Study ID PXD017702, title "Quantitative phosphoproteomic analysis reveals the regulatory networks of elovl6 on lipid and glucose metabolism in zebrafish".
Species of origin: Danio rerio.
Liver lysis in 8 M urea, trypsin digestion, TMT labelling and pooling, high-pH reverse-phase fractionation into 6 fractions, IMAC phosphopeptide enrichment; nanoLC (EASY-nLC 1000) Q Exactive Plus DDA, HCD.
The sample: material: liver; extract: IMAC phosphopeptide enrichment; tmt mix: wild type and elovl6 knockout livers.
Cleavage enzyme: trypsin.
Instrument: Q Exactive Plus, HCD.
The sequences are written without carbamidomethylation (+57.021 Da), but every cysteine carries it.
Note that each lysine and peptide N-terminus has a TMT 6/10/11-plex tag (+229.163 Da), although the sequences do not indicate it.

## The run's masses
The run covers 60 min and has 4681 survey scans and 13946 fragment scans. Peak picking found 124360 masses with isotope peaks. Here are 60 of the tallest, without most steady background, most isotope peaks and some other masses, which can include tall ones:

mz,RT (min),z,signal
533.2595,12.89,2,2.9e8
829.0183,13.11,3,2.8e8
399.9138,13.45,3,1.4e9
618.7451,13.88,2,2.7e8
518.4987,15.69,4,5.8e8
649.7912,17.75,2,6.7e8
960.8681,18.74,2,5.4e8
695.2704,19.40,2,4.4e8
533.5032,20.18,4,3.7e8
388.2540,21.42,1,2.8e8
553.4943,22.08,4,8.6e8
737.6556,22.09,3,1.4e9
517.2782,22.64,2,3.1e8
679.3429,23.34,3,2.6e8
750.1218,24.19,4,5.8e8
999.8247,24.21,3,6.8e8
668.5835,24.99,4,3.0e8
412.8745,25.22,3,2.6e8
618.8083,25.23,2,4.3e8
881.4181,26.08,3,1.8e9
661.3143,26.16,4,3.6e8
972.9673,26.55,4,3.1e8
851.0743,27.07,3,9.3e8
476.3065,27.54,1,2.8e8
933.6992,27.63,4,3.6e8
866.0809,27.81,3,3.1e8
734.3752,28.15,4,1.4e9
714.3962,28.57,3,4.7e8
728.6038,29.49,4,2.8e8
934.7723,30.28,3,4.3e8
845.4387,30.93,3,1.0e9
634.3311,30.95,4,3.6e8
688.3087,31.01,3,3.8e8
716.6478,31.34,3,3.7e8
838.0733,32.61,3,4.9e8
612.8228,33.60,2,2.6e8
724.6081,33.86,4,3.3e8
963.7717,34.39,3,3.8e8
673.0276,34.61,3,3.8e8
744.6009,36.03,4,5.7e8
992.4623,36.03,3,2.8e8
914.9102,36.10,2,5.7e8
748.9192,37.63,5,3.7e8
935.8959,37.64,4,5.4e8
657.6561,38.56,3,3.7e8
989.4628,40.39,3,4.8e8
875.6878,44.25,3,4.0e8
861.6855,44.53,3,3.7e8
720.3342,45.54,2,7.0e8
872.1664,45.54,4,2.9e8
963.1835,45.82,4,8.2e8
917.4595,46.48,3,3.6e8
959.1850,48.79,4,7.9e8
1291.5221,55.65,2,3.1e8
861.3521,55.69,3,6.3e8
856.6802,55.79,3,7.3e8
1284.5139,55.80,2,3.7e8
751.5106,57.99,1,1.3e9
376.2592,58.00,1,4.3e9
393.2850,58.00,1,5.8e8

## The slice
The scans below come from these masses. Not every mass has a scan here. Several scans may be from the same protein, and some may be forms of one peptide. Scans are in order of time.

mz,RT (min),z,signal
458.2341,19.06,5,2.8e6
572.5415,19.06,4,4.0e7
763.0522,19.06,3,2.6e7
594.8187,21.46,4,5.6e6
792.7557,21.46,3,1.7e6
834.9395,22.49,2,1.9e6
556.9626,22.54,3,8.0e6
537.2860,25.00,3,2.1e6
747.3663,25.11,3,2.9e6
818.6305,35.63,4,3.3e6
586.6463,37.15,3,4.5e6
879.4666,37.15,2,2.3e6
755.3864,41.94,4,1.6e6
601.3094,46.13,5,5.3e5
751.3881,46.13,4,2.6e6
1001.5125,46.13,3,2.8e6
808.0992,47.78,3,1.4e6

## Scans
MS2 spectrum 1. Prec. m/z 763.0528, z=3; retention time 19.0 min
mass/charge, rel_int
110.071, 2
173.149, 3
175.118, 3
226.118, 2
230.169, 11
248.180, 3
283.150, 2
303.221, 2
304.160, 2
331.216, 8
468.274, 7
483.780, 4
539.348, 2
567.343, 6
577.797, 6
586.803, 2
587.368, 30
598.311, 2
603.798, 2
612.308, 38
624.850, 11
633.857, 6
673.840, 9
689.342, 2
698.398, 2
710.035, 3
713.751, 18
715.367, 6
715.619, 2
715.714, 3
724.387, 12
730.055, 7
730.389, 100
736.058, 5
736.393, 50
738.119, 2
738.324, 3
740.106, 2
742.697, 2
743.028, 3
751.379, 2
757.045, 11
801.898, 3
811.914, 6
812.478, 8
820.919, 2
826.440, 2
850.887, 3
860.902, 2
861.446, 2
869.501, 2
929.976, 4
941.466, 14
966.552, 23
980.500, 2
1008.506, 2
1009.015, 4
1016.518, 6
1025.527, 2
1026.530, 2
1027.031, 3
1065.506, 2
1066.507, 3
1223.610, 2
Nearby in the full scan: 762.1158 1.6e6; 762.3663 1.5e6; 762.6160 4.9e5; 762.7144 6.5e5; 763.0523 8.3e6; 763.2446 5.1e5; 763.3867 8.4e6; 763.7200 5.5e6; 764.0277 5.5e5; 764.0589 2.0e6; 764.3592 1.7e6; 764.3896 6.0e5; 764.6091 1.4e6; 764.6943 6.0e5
First choice: THVMQDGRS(ph)PGPQPGGK
Est. probability: 99%
Also possible: none
Assigned peaks: {"y(4)": 587.368, "y(6)": 812.478, "y(7)": 869.501, "y(8)": 966.552, "y(8)^2": 483.780, "y(11)^2": 673.840, "y(14)^2": 860.902, "b(1)": 331.216, "b(2)": 468.274, "b(3)": 567.343, "b(5)": 826.440, "b(6)": 941.466, "b(8)^2": 577.797, "b(13)^2": 850.887, "y(5)-17": 698.398, "y(11)-98^2": 624.850, "y(14)-98^2": 811.914, "y(15)-98^2": 861.446, "y(16)-98^2": 929.976, "b(9)-98": 1223.610, "b(9)-98^2": 612.308, "b(11)-98^2": 689.342, "b(13)-98^2": 801.898, "a(1)": 303.221, "a(3)": 539.348, "precursor-98^3": 730.389, "precursor-18^3": 757.045, "internal PQ": 226.118, "imm. H": 110.071, "cleaved tag": 230.169}

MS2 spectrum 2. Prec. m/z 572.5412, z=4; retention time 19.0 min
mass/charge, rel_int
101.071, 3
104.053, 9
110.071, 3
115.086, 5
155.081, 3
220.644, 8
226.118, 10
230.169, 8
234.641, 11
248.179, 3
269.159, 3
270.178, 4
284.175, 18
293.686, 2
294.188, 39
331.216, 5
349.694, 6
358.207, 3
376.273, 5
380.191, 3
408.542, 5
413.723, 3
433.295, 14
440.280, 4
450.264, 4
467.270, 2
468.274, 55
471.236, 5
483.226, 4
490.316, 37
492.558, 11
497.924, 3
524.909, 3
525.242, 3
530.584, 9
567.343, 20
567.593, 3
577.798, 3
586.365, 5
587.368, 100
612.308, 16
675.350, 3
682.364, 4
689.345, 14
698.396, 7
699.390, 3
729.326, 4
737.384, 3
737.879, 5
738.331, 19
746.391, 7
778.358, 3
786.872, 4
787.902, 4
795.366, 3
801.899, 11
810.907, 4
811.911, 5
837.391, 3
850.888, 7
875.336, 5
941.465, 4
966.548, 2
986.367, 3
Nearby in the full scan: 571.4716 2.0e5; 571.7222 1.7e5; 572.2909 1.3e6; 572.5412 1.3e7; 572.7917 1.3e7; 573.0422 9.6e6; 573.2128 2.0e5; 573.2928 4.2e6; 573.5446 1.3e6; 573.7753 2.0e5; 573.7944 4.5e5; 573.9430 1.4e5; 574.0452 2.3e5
Same neutral mass as scan 1, at another charge and at about the same time. Recurring here: that scan's b(1), b(2), b(3), b(6), b(8)^2, b(13)^2, y(4) and y(8).
First choice: THVMQDGRS(ph)PGPQPGGK
Est. probability: 99%
Also possible: none
Assigned peaks: {"y(1)": 376.273, "y(2)": 433.295, "y(3)": 490.316, "y(4)": 587.368, "y(4)^2": 294.188, "y(8)": 966.548, "b(1)": 331.216, "b(2)": 468.274, "b(2)^2": 234.641, "b(3)": 567.343, "b(3)^2": 284.175, "b(4)^2": 349.694, "b(5)^2": 413.723, "b(6)": 941.465, "b(6)^2": 471.236, "b(8)^2": 577.798, "b(11)^2": 738.331, "b(11)^3": 492.558, "b(12)^3": 524.909, "b(13)^2": 850.888, "b(13)^3": 567.593, "y(12)-98^2": 682.364, "y(13)-98^2": 746.391, "y(14)-98^2": 811.911, "b(2)-18": 450.264, "b(9)-98^2": 612.308, "b(11)-98^2": 689.345, "b(11)-18^2": 729.326, "b(13)-98^2": 801.899, "a(2)": 440.280, "internal PG": 155.081, "internal PQ": 226.118, "internal PGPQ": 380.191, "imm. Q": 101.071, "imm. M": 104.053, "imm. H": 110.071, "cleaved tag": 230.169, "b(12)^3 13C": 525.242}

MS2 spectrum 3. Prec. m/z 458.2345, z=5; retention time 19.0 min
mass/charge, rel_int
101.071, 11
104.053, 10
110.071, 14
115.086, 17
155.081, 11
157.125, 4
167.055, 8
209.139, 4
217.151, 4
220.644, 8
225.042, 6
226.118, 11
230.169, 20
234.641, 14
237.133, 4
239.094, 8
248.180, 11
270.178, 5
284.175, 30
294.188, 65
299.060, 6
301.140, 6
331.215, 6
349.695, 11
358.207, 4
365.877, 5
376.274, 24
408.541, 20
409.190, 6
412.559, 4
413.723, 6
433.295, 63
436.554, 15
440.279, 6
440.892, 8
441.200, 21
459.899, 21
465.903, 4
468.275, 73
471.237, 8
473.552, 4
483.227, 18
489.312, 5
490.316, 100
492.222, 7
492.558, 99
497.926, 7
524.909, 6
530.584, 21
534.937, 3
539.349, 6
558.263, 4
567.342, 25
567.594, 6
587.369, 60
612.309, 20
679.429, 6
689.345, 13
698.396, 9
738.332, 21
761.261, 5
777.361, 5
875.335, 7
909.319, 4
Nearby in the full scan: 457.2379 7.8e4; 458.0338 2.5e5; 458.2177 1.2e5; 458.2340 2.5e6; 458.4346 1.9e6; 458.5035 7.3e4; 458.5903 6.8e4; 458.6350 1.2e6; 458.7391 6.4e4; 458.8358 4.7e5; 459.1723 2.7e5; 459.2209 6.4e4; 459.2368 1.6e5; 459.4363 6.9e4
The same neutral mass as scan 2, at another charge and at about the same time. The peaks in common include scan 2's b(11)^3, b(12)^3, b(13)^3, y(1), y(2), y(3), y(4) and y(4)^2.
First choice: THVMQDGRS(ph)PGPQPGGK
Est. probability: 99%
Also possible: none
Assigned peaks: {"y(1)": 376.274, "y(2)": 433.295, "y(2)^2": 217.151, "y(3)": 490.316, "y(4)": 587.369, "y(4)^2": 294.188, "y(13)^3": 530.584, "b(1)": 331.215, "b(2)": 468.275, "b(2)^2": 234.641, "b(3)": 567.342, "b(3)^2": 284.175, "b(4)^2": 349.695, "b(5)^2": 413.723, "b(6)^2": 471.237, "b(9)^3": 441.200, "b(10)^3": 473.552, "b(11)^2": 738.332, "b(11)^3": 492.558, "b(12)^3": 524.909, "b(13)^3": 567.594, "b(9)-98^2": 612.309, "b(11)-98^2": 689.345, "a(2)": 440.279, "a(3)": 539.349, "internal PG": 155.081, "internal HV-28": 209.139, "internal PQ": 226.118, "internal HV": 237.133, "imm. Q": 101.071, "imm. M": 104.053, "imm. H": 110.071, "cleaved tag": 230.169}

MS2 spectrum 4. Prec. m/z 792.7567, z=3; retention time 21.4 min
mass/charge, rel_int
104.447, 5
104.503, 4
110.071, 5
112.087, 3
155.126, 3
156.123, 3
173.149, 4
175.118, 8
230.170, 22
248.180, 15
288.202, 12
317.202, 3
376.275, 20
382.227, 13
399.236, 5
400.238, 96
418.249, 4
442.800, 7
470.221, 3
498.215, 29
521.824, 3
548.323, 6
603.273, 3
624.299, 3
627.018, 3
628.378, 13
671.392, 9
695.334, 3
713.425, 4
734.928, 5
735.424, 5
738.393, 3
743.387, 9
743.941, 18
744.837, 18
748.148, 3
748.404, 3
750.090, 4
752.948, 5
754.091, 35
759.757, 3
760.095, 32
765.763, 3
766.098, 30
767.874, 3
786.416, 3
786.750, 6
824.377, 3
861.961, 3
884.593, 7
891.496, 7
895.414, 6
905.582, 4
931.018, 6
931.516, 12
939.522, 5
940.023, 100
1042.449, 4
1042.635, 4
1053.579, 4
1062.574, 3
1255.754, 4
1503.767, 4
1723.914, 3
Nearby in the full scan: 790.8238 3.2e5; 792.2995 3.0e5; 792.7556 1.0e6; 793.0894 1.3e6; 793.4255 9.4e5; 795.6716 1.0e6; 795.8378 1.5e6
First choice: ST(ph)PPVTNDNVHKGDK
Est. probability: 98%
Also possible: none
Assigned peaks: {"y(1)": 376.275, "y(3)": 548.323, "y(4)": 905.582, "y(5)": 1042.635, "y(5)^2": 521.824, "y(7)": 1255.754, "y(7)^2": 628.378, "y(12)^2": 891.496, "y(13)^2": 940.023, "y(13)^3": 627.018, "b(1)": 317.202, "b(2)": 498.215, "y(13)-18^2": 931.018, "y(13)-17^2": 931.516, "b(2)-98": 400.238, "a(2)": 470.221, "precursor-98^3": 760.095, "precursor-18^3": 786.750, "internal PPVTND": 624.299, "imm. H": 110.071, "cleaved tag": 230.170}

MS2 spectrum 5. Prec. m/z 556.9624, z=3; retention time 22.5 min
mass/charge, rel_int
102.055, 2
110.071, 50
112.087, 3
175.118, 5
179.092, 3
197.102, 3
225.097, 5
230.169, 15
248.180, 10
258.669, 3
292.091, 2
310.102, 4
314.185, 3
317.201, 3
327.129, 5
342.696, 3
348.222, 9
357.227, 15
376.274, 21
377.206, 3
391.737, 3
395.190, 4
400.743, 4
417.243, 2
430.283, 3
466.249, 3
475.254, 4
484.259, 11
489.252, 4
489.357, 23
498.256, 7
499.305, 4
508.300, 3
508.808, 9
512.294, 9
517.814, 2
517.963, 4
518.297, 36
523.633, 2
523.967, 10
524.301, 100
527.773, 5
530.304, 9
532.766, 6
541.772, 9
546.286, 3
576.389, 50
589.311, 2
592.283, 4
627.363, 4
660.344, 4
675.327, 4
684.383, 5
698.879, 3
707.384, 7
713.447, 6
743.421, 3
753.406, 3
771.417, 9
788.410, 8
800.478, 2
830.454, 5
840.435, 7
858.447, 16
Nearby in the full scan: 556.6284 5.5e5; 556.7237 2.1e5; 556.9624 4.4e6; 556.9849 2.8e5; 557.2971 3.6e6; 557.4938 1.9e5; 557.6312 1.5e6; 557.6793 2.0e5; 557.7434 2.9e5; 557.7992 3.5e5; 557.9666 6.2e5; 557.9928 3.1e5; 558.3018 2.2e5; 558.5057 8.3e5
First choice: SIS(ph)QGSSHSLK
Est. probability: 98%
Also possible: none
Assigned peaks: {"y(1)": 376.274, "y(2)": 489.357, "y(3)": 576.389, "y(4)": 713.447, "y(4)^2": 357.227, "y(5)": 800.478, "y(5)^2": 400.743, "b(1)": 317.201, "b(2)": 430.283, "y(4)-18^2": 348.222, "y(5)-18^2": 391.737, "b(3)-98": 499.305, "b(4)-98": 627.363, "b(5)-98": 684.383, "b(6)-98": 771.417, "b(7)-98": 858.447, "b(8)-98^2": 498.256, "b(9)-98^2": 541.772, "precursor-98^3": 524.301, "internal SH-28": 197.102, "internal SH": 225.097, "imm. H": 110.071, "cleaved tag": 230.169}

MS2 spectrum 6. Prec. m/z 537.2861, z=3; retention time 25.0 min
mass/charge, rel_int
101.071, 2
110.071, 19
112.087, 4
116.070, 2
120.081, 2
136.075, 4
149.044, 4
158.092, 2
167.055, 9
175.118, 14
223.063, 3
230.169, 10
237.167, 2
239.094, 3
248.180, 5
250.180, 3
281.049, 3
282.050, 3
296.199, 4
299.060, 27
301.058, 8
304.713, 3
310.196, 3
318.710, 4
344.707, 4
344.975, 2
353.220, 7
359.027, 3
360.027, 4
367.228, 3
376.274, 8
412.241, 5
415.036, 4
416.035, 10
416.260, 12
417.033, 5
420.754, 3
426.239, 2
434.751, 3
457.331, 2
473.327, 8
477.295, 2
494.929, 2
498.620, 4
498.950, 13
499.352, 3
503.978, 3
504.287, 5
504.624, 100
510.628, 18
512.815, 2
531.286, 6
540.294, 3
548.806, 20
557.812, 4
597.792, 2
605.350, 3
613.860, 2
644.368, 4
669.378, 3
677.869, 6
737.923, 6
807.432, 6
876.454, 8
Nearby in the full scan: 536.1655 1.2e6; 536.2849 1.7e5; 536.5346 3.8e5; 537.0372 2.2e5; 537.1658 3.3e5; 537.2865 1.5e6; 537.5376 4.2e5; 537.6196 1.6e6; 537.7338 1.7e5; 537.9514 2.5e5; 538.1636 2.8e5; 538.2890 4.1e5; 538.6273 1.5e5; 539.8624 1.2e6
First choice: IRHS(ph)YIDLQR
Est. probability: 99%
Also possible: none
Assigned peaks: {"y(1)": 175.118, "y(3)": 416.260, "y(4)": 531.286, "y(5)": 644.368, "y(6)": 807.432, "b(2)": 499.352, "b(2)^2": 250.180, "b(3)^2": 318.710, "b(7)^2": 597.792, "y(1)-17": 158.092, "y(7)-98": 876.454, "b(3)-17^2": 310.196, "b(4)-98^2": 353.220, "b(5)-98^2": 434.751, "b(7)-98^2": 548.806, "b(8)-98^2": 605.350, "b(9)-98^2": 669.378, "precursor-98^3": 504.624, "imm. Q": 101.071, "imm. H": 110.071, "imm. R-17": 112.087, "imm. Y": 136.075, "cleaved tag": 230.169}

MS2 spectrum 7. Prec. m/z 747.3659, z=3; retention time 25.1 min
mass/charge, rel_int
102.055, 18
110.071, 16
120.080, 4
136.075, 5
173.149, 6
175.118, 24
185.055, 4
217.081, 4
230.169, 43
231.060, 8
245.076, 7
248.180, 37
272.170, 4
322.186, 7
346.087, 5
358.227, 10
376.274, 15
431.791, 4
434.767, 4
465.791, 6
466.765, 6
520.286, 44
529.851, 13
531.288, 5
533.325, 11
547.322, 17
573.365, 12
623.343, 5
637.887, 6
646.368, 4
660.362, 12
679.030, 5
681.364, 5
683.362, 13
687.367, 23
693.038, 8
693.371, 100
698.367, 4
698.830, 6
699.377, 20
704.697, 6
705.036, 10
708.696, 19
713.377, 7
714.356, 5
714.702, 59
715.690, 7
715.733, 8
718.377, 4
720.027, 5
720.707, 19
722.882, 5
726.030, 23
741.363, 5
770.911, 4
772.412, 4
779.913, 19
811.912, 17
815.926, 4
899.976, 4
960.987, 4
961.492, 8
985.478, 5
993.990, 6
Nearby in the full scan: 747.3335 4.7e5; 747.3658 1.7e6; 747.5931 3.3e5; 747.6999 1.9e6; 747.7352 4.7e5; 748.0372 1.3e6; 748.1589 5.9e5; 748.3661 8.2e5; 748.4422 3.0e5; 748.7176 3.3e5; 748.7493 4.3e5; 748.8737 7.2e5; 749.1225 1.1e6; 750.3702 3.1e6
First choice: QTGGKYPEM(ox)SS(ph)PTFR
Est. probability: 90%
Also possible: QTGGKYPEM(ox)S(ph)SPTFR - 10%
Too few site-determining ions to place the modification firmly.
Assigned peaks under the best match: {"y(1)": 175.118, "y(2)": 322.186, "y(4)": 520.286, "b(1)": 358.227, "b(5)^2": 465.791, "b(6)^2": 547.322, "b(11)-98^2": 811.912, "precursor-98^3": 714.702, "precursor-64^3": 726.030, "precursor-18^3": 741.363, "imm. E": 102.055, "imm. F": 120.080, "imm. Y": 136.075, "cleaved tag": 230.169}

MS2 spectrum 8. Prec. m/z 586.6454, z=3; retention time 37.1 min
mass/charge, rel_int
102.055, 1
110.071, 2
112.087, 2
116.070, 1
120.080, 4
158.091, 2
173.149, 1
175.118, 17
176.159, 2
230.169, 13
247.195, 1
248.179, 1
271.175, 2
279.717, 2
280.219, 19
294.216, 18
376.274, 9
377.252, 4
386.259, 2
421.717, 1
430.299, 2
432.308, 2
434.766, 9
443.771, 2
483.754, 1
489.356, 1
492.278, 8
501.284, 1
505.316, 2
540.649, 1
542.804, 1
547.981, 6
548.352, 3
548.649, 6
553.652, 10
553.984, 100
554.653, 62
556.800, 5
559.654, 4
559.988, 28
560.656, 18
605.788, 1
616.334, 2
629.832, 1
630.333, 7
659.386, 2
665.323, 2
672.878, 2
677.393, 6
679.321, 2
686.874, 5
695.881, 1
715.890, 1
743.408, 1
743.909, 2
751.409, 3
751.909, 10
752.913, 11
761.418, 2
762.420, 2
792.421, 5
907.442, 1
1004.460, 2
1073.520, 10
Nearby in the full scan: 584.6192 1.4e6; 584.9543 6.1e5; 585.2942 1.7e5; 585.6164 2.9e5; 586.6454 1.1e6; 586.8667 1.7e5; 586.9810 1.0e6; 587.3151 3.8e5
First choice: KPS(ph)DDEFLLR
Est. probability: 99%
Also possible: none
Assigned peaks: {"y(1)": 175.118, "y(4)": 548.352, "y(5)": 677.393, "y(6)": 792.421, "y(7)": 907.442, "b(1)^2": 294.216, "b(4)^2": 483.754, "b(6)^2": 605.788, "b(7)^2": 679.321, "y(1)-17": 158.091, "y(2)-17": 271.175, "y(5)-18": 659.386, "y(9)-98": 1073.520, "b(3)-98^2": 377.252, "b(4)-98^2": 434.766, "b(5)-98^2": 492.278, "b(6)-98^2": 556.800, "b(7)-98^2": 630.333, "b(8)-98^2": 686.874, "precursor-98^3": 553.984, "imm. E": 102.055, "imm. R-17": 112.087, "imm. F": 120.080, "cleaved tag": 230.169}

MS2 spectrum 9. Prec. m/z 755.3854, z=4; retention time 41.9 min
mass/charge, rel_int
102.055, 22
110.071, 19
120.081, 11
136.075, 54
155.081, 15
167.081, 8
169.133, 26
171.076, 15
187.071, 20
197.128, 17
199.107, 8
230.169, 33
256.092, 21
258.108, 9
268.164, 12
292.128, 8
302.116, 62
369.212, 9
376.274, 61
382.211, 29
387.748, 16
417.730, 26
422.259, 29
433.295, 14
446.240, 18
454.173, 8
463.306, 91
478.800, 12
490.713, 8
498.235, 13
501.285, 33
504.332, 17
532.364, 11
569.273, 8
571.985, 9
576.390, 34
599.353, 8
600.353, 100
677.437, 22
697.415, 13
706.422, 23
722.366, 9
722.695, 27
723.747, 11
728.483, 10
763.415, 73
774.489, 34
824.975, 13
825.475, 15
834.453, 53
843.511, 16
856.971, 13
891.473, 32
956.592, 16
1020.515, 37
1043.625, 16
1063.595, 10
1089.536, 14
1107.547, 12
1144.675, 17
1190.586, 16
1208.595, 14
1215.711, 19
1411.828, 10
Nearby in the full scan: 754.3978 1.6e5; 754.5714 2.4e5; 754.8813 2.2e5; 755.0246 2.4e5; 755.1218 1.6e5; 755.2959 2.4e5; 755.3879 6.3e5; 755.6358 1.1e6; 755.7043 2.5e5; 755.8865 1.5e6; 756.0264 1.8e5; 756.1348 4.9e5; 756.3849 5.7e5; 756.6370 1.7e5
First choice: EAAVYAGESTPGM(ox)PVATSIS(ph)PTLSK
Est. probability: 99%
Also possible: none
Assigned peaks: {"y(1)": 376.274, "y(2)": 463.306, "y(3)": 576.390, "y(4)": 677.437, "y(5)": 774.489, "y(5)^2": 387.748, "b(3)": 501.285, "b(4)": 600.353, "b(5)": 763.415, "b(6)": 834.453, "b(7)": 891.473, "b(8)": 1020.515, "b(9)": 1107.547, "b(10)": 1208.595, "y(6)-98": 843.511, "y(6)-98^2": 422.259, "y(7)-98": 956.592, "y(7)-98^2": 478.800, "y(8)-98": 1043.625, "y(9)-98": 1144.675, "y(10)-98": 1215.711, "y(12)-98": 1411.828, "y(12)-98^2": 706.422, "y(15)-98^2": 856.971, "b(9)-18": 1089.536, "b(10)-18": 1190.586, "internal PG": 155.081, "internal PV-28": 169.133, "internal GE": 187.071, "internal PV": 197.128, "internal TP": 199.107, "internal AGE": 258.108, "internal PVA": 268.164, "internal YAG": 292.128, "internal PGM(ox)": 302.116, "internal PVAT": 369.212, "internal PGM(ox)PV": 498.235, "internal PGM(ox)PVA": 569.273, "imm. E": 102.055, "imm. Y": 136.075, "cleaved tag": 230.169}

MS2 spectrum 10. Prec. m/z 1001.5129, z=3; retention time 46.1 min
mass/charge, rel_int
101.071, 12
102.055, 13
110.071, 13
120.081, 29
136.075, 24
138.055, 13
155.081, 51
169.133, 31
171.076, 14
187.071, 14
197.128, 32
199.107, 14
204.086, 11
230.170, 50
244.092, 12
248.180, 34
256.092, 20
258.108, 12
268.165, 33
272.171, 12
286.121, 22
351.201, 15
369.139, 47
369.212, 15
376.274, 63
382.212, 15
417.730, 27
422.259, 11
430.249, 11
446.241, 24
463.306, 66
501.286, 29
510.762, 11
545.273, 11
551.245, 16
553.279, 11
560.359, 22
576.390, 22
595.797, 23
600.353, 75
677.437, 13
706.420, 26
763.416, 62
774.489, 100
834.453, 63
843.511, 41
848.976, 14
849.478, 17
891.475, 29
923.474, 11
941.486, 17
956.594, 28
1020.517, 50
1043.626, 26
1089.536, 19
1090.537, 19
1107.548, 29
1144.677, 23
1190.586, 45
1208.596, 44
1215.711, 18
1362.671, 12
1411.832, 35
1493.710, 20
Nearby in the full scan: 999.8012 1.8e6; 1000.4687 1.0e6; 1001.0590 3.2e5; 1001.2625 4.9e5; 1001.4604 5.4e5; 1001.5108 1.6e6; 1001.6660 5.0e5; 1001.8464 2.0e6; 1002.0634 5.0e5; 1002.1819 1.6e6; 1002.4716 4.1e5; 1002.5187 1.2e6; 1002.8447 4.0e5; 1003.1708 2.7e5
Compared with scan 9, the neutral mass is about 16.00 Da lighter. Recurring here: scan 9's b(8), b(9), b(10), y(1), y(2), y(3), y(4) and y(5).
First choice: EAAVYAGESTPGMPVATSIS(ph)PTLSK
Est. probability: 99%
Also possible: none
Assigned peaks: {"y(1)": 376.274, "y(2)": 463.306, "y(3)": 576.390, "y(4)": 677.437, "y(5)": 774.489, "y(6)": 941.486, "b(2)": 430.249, "b(3)": 501.286, "b(4)": 600.353, "b(5)": 763.416, "b(6)": 834.453, "b(7)": 891.475, "b(8)": 1020.517, "b(9)": 1107.548, "b(10)": 1208.596, "b(12)": 1362.671, "b(13)": 1493.710, "y(6)-98": 843.511, "y(6)-18": 923.474, "y(6)-98^2": 422.259, "y(7)-98": 956.594, "y(8)-98": 1043.626, "y(9)-98": 1144.677, "y(10)-98": 1215.711, "y(12)-98": 1411.832, "y(12)-98^2": 706.420, "y(15)-98^2": 848.976, "b(9)-18": 1089.536, "b(10)-18": 1190.586, "internal PG": 155.081, "internal PV-28": 169.133, "internal GE": 187.071, "internal PV": 197.128, "internal TP": 199.107, "internal AGE": 258.108, "internal PVA": 268.165, "internal PGM": 286.121, "internal PVAT": 369.212, "internal PGMPVA": 553.279, "imm. E": 102.055, "imm. Y": 136.075, "cleaved tag": 230.170, "y(15)-98^2 13C": 849.478, "b(9)-18 13C": 1090.537}

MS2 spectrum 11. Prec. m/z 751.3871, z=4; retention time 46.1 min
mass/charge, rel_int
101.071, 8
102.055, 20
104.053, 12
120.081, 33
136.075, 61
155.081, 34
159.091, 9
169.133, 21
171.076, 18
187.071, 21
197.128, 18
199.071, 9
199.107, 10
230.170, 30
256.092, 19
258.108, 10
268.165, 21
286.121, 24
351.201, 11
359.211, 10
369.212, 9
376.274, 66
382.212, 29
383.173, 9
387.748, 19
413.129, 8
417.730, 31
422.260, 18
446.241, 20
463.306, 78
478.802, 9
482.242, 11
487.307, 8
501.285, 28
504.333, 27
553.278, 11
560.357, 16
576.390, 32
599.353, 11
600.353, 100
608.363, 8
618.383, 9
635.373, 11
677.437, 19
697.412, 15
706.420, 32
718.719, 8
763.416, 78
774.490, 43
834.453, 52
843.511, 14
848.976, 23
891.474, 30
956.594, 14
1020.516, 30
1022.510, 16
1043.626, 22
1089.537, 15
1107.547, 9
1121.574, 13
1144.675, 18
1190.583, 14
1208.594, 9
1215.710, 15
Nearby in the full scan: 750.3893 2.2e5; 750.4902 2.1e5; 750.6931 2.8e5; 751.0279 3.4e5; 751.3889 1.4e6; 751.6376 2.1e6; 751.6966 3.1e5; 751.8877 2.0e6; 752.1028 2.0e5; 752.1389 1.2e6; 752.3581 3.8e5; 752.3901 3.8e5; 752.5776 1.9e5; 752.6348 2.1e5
Same neutral mass as scan 10, in a different charge state and at about the same time. The peaks in common include scan 10's b(8), b(9), b(10), y(1), y(2), y(3), y(4) and y(5).
First choice: EAAVYAGESTPGMPVATSIS(ph)PTLSK
Est. probability: 99%
Also possible: none
Assigned peaks: {"y(1)": 376.274, "y(2)": 463.306, "y(3)": 576.390, "y(4)": 677.437, "y(5)": 774.490, "y(5)^2": 387.748, "b(1)": 359.211, "b(3)": 501.285, "b(4)": 600.353, "b(5)": 763.416, "b(6)": 834.453, "b(7)": 891.474, "b(8)": 1020.516, "b(9)": 1107.547, "b(10)": 1208.594, "y(6)-98": 843.511, "y(6)-98^2": 422.260, "y(7)-98": 956.594, "y(7)-98^2": 478.802, "y(8)-98": 1043.626, "y(9)-98": 1144.675, "y(10)-98": 1215.710, "y(10)-98^2": 608.363, "y(12)-98^2": 706.420, "y(15)-98^2": 848.976, "b(9)-18": 1089.537, "b(10)-18": 1190.583, "internal PG": 155.081, "internal PV-28": 169.133, "internal GE": 187.071, "internal PV": 197.128, "internal TP": 199.107, "internal AGE": 258.108, "internal PVA": 268.165, "internal PGM": 286.121, "internal PVAT": 369.212, "internal PGMP": 383.173, "internal PGMPV": 482.242, "internal PGMPVA": 553.278, "imm. E": 102.055, "imm. M": 104.053, "imm. Y": 136.075, "cleaved tag": 230.170}

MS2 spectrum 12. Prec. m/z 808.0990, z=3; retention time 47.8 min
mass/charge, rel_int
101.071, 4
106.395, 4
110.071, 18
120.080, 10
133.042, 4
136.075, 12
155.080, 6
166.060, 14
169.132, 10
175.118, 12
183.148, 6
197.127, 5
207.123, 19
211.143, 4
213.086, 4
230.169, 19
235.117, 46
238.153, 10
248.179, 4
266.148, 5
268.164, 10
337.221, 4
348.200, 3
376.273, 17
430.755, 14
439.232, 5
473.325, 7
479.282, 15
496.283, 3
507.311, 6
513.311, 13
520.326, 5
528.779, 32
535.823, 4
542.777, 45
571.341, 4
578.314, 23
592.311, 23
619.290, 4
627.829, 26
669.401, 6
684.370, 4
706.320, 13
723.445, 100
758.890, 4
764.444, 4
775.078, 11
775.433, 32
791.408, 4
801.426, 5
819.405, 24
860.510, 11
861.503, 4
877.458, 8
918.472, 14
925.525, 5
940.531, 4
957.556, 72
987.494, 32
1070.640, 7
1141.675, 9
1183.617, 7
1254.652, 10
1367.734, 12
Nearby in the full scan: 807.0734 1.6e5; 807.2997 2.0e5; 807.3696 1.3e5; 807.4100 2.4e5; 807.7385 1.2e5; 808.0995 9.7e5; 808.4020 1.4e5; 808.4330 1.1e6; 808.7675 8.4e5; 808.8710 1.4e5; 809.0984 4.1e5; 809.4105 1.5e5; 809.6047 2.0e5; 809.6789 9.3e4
First choice: MEESLVS(ph)PVALPHPLPIQR
Est. probability: 99%
Also possible: none
Assigned peaks: {"y(1)": 175.118, "y(4)": 513.311, "y(6)": 723.445, "y(7)": 860.510, "y(7)^2": 430.755, "y(8)": 957.556, "y(8)^2": 479.282, "y(9)": 1070.640, "y(9)^2": 535.823, "y(10)": 1141.675, "y(10)^2": 571.341, "y(12)^2": 669.401, "b(3)": 619.290, "b(4)": 706.320, "b(5)": 819.405, "b(6)": 918.472, "y(4)-17": 496.283, "y(8)-17": 940.531, "b(7)-98": 987.494, "b(9)-98": 1183.617, "b(10)-98": 1254.652, "b(11)-98": 1367.734, "b(13)-98^2": 801.426, "a(5)": 791.408, "precursor-98^3": 775.433, "internal PV-28": 169.132, "internal LP-28": 183.148, "internal PV": 197.127, "internal PH-28": 207.123, "internal LP": 211.143, "internal PH": 235.117, "internal PVA": 268.164, "internal LPH": 348.200, "imm. Q": 101.071, "imm. H": 110.071, "cleaved tag": 230.169}

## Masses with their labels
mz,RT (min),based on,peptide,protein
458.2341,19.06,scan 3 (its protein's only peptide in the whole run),THVMQDGRS(ph)PGPQPGGK,irf2bp1 (rests on one peptide)
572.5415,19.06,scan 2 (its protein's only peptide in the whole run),THVMQDGRS(ph)PGPQPGGK,irf2bp1 (rests on one peptide)
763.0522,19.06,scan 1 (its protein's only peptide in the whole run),THVMQDGRS(ph)PGPQPGGK,irf2bp1 (rests on one peptide)
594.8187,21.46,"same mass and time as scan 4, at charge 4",ST(ph)PPVTNDNVHKGDK,prrc2c
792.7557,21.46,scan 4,ST(ph)PPVTNDNVHKGDK,prrc2c
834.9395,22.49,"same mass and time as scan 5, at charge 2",SIS(ph)QGSSHSLK,prrc2c
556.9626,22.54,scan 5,SIS(ph)QGSSHSLK,prrc2c
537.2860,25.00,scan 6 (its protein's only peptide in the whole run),IRHS(ph)YIDLQR,fam171a1 (rests on one peptide)
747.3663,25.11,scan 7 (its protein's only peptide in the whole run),QTGGKYPEM(ox)SS(ph)PTFR (site uncertain),nav2b (rests on one peptide)
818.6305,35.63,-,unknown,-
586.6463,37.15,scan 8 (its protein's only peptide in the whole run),KPS(ph)DDEFLLR,arhgef6 (rests on one peptide)
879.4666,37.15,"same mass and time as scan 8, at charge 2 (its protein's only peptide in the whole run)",KPS(ph)DDEFLLR,arhgef6 (rests on one peptide)
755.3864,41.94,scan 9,EAAVYAGESTPGM(ox)PVATSIS(ph)PTLSK,prrc2c
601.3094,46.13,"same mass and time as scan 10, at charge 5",EAAVYAGESTPGMPVATSIS(ph)PTLSK,prrc2c
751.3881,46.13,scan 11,EAAVYAGESTPGMPVATSIS(ph)PTLSK,prrc2c
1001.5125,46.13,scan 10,EAAVYAGESTPGMPVATSIS(ph)PTLSK,prrc2c
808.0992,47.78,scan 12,MEESLVS(ph)PVALPHPLPIQR,prrc2c

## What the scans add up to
- Scans 4, 5, 9, 10, 11 and 12: 4 peptides of Protein PRRC2C (prrc2c, A0ACD6B7S9). These scans cover residues 938-948, 992-1006, 1483-1507 and 2117-2135 of its 2815 residues.